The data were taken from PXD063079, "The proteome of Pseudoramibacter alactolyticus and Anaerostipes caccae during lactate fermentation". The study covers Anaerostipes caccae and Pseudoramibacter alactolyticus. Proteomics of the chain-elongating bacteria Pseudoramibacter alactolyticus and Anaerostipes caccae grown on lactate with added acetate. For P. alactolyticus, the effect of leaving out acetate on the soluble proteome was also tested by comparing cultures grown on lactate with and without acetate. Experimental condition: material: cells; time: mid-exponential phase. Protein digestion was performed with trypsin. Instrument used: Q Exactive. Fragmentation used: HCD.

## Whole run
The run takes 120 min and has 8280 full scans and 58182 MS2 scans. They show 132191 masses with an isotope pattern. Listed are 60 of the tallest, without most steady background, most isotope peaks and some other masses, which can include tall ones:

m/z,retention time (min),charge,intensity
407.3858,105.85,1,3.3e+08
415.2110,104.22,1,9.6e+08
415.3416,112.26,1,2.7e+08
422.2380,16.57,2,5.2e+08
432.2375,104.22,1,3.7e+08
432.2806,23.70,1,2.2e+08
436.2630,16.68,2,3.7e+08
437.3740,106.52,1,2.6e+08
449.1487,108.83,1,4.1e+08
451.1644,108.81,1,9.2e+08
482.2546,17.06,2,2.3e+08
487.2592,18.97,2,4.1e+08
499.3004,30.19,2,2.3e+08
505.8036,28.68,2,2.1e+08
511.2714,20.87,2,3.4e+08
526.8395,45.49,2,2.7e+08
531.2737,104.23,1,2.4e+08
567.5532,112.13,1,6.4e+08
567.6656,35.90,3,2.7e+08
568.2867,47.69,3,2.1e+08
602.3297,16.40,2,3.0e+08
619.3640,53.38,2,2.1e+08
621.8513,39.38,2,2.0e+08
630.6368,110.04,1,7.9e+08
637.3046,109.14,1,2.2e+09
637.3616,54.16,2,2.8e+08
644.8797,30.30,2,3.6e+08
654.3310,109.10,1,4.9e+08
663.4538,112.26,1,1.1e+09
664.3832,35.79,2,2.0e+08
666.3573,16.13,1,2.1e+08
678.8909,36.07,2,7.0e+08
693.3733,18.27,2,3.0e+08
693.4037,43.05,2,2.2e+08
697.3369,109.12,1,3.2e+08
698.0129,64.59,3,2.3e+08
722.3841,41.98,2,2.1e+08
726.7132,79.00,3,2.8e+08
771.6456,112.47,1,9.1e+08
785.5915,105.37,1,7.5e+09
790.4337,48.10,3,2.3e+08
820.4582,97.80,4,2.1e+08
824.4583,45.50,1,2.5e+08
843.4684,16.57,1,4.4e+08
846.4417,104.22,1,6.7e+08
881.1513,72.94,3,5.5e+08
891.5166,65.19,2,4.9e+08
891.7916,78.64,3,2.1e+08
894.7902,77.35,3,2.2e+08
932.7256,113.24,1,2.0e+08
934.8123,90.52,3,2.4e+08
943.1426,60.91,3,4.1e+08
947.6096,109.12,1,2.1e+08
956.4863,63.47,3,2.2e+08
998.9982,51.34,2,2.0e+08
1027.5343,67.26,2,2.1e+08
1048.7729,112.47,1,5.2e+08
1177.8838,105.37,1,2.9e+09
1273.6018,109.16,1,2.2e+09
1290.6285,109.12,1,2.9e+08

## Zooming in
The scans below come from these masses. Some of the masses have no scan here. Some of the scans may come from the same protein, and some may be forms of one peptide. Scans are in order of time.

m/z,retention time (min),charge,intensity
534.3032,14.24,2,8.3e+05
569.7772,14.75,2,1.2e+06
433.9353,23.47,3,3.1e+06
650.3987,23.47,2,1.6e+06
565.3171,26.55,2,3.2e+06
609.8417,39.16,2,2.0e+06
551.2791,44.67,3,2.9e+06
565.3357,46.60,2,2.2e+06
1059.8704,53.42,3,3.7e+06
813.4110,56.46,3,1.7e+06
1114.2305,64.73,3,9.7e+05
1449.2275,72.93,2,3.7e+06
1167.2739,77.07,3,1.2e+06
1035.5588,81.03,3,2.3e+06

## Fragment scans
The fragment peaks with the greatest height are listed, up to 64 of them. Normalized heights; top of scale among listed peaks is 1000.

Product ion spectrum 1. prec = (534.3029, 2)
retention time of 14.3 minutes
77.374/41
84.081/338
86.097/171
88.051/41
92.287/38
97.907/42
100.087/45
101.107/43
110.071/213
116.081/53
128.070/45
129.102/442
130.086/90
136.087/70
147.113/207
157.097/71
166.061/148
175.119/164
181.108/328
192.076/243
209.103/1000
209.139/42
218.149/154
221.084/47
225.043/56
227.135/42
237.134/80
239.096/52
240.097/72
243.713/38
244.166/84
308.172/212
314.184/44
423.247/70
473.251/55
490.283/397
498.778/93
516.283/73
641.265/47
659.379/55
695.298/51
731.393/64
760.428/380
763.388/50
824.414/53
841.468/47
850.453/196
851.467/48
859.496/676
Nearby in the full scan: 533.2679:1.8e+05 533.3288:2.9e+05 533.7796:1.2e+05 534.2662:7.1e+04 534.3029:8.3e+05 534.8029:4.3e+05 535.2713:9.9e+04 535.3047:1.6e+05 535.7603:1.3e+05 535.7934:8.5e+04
Assignments: y1 +K 147.11 | y2 +A 218.15 | y6 659.38 | y7 +T 760.43 | y8 +V 859.50 | y9^2+ +H 498.78 | b2 +AH 209.10 | b3 +V 308.17 | b8 850.45 | y1-18 129.10 | y1-17 130.09 | a2 181.11 | internal-HV-28 209.14 | internal-HV 237.13 | K-17 immonium 84.08 | L/I immonium 86.10 | K immonium 101.11 | H immonium 110.07
Shortlist:
1. AHVTLRGDAK, very high
Source protein: Gamma-glutamyl phosphate reductase (proA, E6MEM2)

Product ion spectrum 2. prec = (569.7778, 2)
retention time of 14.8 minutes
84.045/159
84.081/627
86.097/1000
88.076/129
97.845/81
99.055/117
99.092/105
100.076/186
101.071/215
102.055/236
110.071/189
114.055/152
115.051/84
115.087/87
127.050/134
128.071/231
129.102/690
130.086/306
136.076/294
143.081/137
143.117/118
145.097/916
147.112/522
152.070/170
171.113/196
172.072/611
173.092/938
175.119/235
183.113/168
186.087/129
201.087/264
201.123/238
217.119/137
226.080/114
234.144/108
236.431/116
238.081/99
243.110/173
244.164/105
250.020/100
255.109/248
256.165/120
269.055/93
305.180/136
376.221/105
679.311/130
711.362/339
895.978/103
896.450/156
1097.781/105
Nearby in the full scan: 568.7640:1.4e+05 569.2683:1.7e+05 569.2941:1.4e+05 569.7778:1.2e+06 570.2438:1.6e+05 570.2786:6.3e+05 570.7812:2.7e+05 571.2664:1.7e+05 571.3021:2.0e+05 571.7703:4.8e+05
Assignments: y1 +K 147.11 | y2 +S 234.14 | y3 +A 305.18 | y4 +A 376.22 | y7 +TAY 711.36 | y9 +GQ 896.45 | b2 +GN 172.07 | b3 +A 243.11 | y1-18 129.10 | y1-17 130.09 | y2-17 217.12 | b3-17 226.08 | Q-17 immonium 84.05 | K-17 immonium 84.08 | Q immonium 101.07 | Y immonium 136.08
Shortlist:
1. GNAGQTAYAASK, very high
Source protein: 3-oxoacyl-[acyl-carrier-protein] reductase (fabG, E6MHX2)

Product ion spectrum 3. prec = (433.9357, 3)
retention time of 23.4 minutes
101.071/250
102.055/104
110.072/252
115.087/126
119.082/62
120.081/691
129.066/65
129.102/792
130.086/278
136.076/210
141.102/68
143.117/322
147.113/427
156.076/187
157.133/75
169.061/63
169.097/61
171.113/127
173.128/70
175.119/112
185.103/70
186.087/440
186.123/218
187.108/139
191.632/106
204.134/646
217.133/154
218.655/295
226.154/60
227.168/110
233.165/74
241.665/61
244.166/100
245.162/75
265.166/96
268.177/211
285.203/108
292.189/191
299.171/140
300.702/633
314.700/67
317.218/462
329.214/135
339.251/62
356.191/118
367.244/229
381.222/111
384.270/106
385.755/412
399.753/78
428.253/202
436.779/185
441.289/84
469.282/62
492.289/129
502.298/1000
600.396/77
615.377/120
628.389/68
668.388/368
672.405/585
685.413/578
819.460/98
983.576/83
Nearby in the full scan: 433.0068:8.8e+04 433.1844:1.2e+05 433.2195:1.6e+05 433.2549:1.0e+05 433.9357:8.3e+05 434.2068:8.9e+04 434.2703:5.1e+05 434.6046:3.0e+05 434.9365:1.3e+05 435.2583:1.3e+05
Assignments: y1 +K 147.11 | y2 +G 204.13 | y3 +I 317.22 | y5 +GQ 502.30 | y6 +I 615.38 | y7 +G 672.41 | b2 +KR 285.20 | b3 +V 384.27 | b5 +PF 628.39 | b5^2+ 314.70 | b6 +G 685.41 | b7^2+ +I 399.75 | b9 +GQ 983.58 | b9^2+ 492.29 | y1-18 129.10 | y1-17 130.09 | y2-18 186.12 | y2-17 187.11 | b2-17 268.18 | b3-17 367.24 | b6-17 668.39 | a5 600.40 | precursor-17^3+ 428.25 | internal-GI-28 143.12 | internal-GI 171.11 | internal-GQ 186.09 | internal-IGQ 299.17 | internal-GIGQ 356.19 | Q immonium 101.07 | F immonium 120.08
Shortlist:
1. KRVPFGIGQIGK, very high
Source protein: Glycine--tRNA ligase (glyS, E6ME42)

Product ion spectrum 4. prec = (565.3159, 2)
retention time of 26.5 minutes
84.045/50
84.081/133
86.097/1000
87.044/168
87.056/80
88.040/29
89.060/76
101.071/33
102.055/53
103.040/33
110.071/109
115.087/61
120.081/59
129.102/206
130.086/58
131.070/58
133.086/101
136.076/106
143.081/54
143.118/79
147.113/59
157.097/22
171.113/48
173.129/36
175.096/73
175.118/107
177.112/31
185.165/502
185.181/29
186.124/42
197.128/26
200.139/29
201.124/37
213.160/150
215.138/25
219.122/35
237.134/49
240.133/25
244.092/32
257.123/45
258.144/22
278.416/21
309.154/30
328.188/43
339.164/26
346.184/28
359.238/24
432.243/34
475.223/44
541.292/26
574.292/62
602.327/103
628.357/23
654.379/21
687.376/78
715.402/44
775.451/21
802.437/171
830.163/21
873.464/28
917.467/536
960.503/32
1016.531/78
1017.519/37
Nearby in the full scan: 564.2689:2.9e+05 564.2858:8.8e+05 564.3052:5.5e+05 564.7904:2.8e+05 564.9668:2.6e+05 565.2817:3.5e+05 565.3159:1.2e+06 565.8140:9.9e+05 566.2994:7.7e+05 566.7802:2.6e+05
Assignments: y1 +R 175.12 | y3 +AI 359.24 | y5 +NE 602.33 | y6 +L 715.40 | y7 +S 802.44 | y8 +D 917.47 | y9 +V 1016.53 | b2 +IV 213.16 | b3 +D 328.19 | a2 185.17 | internal-SL-28 173.13 | internal-SL 201.12 | internal-NE 244.09 | E-18 immonium 84.05 | L/I immonium 86.10 | N immonium 87.06 | D immonium 88.04 | E immonium 102.06
Shortlist:
1. IVDSLNEAIR, very high
Source protein: Gamma-glutamyl phosphate reductase (proA, E6MEM2)

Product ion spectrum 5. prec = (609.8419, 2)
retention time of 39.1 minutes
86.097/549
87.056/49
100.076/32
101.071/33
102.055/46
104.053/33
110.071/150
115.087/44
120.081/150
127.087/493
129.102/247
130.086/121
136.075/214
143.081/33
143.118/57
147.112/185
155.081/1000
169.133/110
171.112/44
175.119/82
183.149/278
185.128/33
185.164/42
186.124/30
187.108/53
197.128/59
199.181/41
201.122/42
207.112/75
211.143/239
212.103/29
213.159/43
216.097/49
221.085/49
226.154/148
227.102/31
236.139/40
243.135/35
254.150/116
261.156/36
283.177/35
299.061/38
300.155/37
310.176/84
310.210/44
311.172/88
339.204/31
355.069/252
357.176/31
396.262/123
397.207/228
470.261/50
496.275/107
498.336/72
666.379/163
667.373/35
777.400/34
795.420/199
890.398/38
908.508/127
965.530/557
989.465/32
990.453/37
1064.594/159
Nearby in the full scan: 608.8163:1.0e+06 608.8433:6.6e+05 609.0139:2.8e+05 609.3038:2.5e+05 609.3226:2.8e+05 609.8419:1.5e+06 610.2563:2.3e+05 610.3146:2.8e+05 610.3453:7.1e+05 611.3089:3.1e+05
Assignments: y1 +K 147.11 | y2 +Y 310.18 | y3 +S 397.21 | y4 +V 496.28 | y6 +GL 666.38 | y7 +E 795.42 | y8 +L 908.51 | y9 +G 965.53 | y10 +V 1064.59 | b2 +GP 155.08 | b3 +V 254.15 | b4 +G 311.17 | y1-18 129.10 | y1-17 130.09 | b3-18 236.14 | a2 127.09 | a3 226.15 | a4 283.18 | internal-GL-28 143.12 | internal-PV-28 169.13 | internal-GL 171.11 | internal-LV-28 185.16 | internal-VS 187.11 | internal-PV 197.13 | internal-LV 213.16 | internal-LE 243.14 | internal-GLE 300.16 | internal-GLEG 357.18 | L/I immonium 86.10 | E immonium 102.06 | Y immonium 136.08
Shortlist:
1. GPVGLEGLVSYK, very high
Source protein: Gamma-glutamyl phosphate reductase (proA, E6MEM2)

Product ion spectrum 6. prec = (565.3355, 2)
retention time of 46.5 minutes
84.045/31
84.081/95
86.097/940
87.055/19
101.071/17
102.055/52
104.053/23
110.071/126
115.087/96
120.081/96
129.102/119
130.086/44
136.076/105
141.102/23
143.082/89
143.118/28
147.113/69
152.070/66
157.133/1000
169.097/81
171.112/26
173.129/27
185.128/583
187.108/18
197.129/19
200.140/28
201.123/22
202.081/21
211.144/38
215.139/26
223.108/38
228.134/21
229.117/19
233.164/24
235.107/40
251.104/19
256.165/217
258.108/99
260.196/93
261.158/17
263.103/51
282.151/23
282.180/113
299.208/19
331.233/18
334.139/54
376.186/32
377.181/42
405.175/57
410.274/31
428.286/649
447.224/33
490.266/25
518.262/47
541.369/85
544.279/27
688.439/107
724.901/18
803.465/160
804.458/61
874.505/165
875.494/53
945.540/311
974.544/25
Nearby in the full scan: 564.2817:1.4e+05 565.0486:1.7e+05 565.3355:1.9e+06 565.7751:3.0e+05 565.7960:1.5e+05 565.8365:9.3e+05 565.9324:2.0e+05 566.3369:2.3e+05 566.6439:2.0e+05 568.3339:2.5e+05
Assignments: y1 +K 147.11 | y2 +L 260.20 | y3 +A 331.23 | y4 +P 428.29 | y5 +L 541.37 | y6 +F 688.44 | y7 +D 803.47 | y8 +A 874.51 | y9 +A 945.54 | b2 +AI 185.13 | b3 +A 256.17 | y1-18 129.10 | y1-17 130.09 | y4-18 410.27 | a2 157.13 | internal-AA-28 115.09 | internal-PA-28 141.10 | internal-AA 143.08 | internal-PA 169.10 | internal-LP 211.14 | internal-FL-28 233.16 | internal-DF-28 235.11 | internal-AAD 258.11 | internal-FL 261.16 | internal-DF 263.10 | internal-LPA 282.18 | internal-ADF 334.14 | internal-DFL 376.19 | internal-AADF 405.18 | internal-ADFL 447.22 | K-17 immonium 84.08 | L/I immonium 86.10 | F immonium 120.08
Shortlist:
1. AIAADFLPALK, very high
Source protein: Gamma-glutamyl phosphate reductase (proA, E6MEM2)

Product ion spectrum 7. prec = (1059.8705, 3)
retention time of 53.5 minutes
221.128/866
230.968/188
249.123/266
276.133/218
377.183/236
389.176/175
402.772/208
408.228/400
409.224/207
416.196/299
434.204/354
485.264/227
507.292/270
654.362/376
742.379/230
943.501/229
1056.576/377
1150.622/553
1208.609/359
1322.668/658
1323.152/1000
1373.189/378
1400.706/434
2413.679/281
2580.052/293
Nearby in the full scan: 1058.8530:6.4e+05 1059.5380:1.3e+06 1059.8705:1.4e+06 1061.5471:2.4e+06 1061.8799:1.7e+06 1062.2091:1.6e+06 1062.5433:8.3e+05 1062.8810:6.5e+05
Assignments: y3 +NFK 408.23 | y4 +V 507.29 | y5 +F 654.36 | y23^2+ 1322.67 | y25^2+ +GV 1400.71 | b2 +TF 249.12 | b3 +Q 377.18 | b4 +G 434.20 | b4-18 416.20 | a2 221.13 | internal-FQ 276.13
Shortlist:
1. TFQGVTEDSTSQLYLRPETAQGIFVNFK with an M+1 precursor, high
Source protein: Glycine--tRNA ligase (glyS, E6ME42)

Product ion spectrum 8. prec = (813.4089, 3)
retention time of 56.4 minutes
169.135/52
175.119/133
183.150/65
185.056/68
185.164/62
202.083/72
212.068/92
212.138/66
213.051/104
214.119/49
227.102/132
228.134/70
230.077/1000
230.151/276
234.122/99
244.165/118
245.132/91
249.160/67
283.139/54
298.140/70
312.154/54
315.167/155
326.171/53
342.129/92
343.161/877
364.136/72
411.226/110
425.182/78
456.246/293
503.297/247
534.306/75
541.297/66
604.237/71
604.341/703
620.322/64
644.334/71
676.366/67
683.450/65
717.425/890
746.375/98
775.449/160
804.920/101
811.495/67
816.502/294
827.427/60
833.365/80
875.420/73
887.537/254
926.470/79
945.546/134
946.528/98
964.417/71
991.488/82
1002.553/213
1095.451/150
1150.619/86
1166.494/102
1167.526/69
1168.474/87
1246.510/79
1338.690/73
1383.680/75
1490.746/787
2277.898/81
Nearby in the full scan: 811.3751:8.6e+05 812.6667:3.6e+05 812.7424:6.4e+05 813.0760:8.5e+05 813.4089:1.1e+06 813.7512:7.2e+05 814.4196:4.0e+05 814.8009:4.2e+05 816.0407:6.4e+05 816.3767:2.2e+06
Assignments: y1 +R 175.12 | y4 +TNL 503.30 | y5 +T 604.34 | y6 +I 717.43 | y7 +V 816.50 | y8 +A 887.54 | y9 +D 1002.55 | y13 1490.75 | y17^2+ 991.49 | b2 +DN 230.08 | b3 +L 343.16 | b4 +I 456.25 | b2-18 212.07 | b2-17 213.05 | a2 202.08 | a3 315.17 | internal-TK-18 212.14 | internal-PE 227.10 | internal-NL 228.13 | internal-TK 230.15 | internal-IM 245.13 | internal-PED 342.13 | internal-MMT 364.14
Shortlist:
1. DNLIMMTKPEDFDAVITTNLR with an M+1 precursor, very high
Source protein: 3-oxoacyl-[acyl-carrier-protein] reductase (fabG, E6MHX2)

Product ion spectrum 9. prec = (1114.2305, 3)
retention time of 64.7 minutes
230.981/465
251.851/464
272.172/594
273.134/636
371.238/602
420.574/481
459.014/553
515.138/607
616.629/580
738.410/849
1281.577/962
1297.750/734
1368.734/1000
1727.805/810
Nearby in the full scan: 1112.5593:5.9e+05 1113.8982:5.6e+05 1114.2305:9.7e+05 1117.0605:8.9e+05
Assignments: y2 +PR 272.17 | y3 +V 371.24 | y12 1368.73 | b14 1727.81 | a2 273.13
Shortlist:
1. NWIQNLETREDVNDMLAQNETIDLIVPR with an M+1 precursor, low
Source protein: Gamma-glutamyl phosphate reductase (proA, E6MEM2), if the peptide is right

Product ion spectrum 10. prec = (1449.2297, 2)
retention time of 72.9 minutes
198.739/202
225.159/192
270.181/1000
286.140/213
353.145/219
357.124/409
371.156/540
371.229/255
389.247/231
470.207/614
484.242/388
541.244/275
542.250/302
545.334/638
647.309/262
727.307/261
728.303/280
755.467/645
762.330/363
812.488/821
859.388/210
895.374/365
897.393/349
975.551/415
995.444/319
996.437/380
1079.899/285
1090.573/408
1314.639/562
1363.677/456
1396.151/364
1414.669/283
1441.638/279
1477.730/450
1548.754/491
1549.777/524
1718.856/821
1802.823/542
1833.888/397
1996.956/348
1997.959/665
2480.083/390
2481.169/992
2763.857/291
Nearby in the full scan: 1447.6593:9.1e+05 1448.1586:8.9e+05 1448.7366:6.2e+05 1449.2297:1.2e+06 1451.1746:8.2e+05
Assignments: y3 +EIK 389.25 | y5 +GV 545.33 | y7 +PI 755.47 | y8 +G 812.49 | y9 +Y 975.55 | y10 +D 1090.57 | y12 +SW 1363.68 | y13 +N 1477.73 | y14 +A 1548.75 | y16 +GL 1718.86 | y17 +D 1833.89 | y18 +Y 1996.96 | b3 +GIV 270.18 | y3-18 371.23 | internal-DGL 286.14 | internal-PGSE 371.16 | internal-PGSEI 484.24 | y18 isotope 1997.96
Shortlist:
1. GIVFPGSEIYDGLANSWDYGPIGVEIK with an M+1 precursor, very high
Source protein: Glycine--tRNA ligase (glyS, E6ME42)

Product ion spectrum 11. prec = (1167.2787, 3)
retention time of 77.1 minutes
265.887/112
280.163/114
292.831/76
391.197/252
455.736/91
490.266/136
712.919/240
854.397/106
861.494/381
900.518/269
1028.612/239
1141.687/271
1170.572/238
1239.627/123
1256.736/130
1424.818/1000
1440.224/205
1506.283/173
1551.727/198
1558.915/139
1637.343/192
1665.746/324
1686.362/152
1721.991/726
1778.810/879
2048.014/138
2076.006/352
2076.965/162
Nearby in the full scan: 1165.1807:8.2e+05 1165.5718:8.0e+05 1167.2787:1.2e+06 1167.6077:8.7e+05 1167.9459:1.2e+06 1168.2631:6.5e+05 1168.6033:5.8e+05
Assignments: nothing assigned
Shortlist: unknown

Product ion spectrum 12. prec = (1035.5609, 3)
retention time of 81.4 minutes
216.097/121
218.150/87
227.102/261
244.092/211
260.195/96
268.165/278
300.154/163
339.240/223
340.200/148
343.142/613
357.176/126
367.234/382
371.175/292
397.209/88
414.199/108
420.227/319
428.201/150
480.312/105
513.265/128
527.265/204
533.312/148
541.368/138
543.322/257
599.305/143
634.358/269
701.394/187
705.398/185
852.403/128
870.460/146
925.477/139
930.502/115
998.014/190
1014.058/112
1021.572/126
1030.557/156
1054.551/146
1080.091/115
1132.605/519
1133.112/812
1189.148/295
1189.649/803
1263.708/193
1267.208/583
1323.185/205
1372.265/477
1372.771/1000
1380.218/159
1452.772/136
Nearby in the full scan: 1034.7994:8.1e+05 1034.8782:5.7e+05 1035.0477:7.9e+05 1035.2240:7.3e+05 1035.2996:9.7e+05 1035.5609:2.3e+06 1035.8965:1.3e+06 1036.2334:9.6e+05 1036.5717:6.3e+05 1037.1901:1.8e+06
Assignments: y2 +LK 260.20 | y3 +C(cam) 420.23 | y4 +L 533.31 | y5 +T 634.36 | y6 +A 705.40 | y11 1263.71 | y17^2+ 998.01 | y18^2+ +I 1054.55 | y20^2+ +GV 1132.61 | y21^2+ +I 1189.15 | y23^2+ +GV 1267.21 | y25^2+ +PI 1372.27 | b3-18 343.14 | internal-PIG 268.17 | internal-PIGV 367.23 | internal-C(cam)PI 371.18 | y20^2+ isotope 1133.11 | y21^2+ isotope 1189.65 | y25^2+ isotope 1372.77
Shortlist:
1. VTC(cam)PIGVIGVIFESRPDAFVQIATLC(cam)LK with an M+1 precursor, high
Source protein: Gamma-glutamyl phosphate reductase (proA, E6MEM2)

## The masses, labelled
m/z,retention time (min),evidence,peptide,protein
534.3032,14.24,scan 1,AHVTLRGDAK,proA
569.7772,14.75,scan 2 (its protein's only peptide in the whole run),GNAGQTAYAASK,fabG (rests on one peptide)
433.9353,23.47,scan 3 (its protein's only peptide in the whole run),KRVPFGIGQIGK,glyS (rests on one peptide)
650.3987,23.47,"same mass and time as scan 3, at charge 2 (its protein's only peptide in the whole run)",KRVPFGIGQIGK,glyS (rests on one peptide)
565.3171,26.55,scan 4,IVDSLNEAIR,proA
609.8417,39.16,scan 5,GPVGLEGLVSYK,proA
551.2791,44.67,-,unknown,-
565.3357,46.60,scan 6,AIAADFLPALK,proA
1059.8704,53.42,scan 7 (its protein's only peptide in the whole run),TFQGVTEDSTSQLYLRPETAQGIFVNFK with an M+1 precursor,glyS (rests on one peptide)
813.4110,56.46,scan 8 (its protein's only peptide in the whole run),DNLIMMTKPEDFDAVITTNLR with an M+1 precursor,fabG (rests on one peptide)
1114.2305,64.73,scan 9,NWIQNLETREDVNDMLAQNETIDLIVPR with an M+1 precursor (uncertain),"proA, if the peptide is right"
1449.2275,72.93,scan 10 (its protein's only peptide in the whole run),GIVFPGSEIYDGLANSWDYGPIGVEIK with an M+1 precursor,glyS (rests on one peptide)
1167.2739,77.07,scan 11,unknown,-
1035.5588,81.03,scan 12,VTC(cam)PIGVIGVIFESRPDAFVQIATLC(cam)LK with an M+1 precursor,proA

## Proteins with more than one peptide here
- Scans 1, 4, 5, 6 and 12: 5 peptides of Gamma-glutamyl phosphate reductase (proA, E6MEM2). These scans cover residues 112-139, 266-276, 282-291, 319-328 and 392-403 of its 434 residues. Scan 9 may belong here too.
- Scans 2 and 8: 2 peptides of 3-oxoacyl-[acyl-carrier-protein] reductase (fabG, E6MHX2). These scans cover residues 101-121 and 153-164 of its 252 residues.
- Scans 3, 7 and 10: 3 peptides of Glycine--tRNA ligase (glyS, E6ME42). These scans cover residues 17-43, 156-183 and 191-202 of its 461 residues.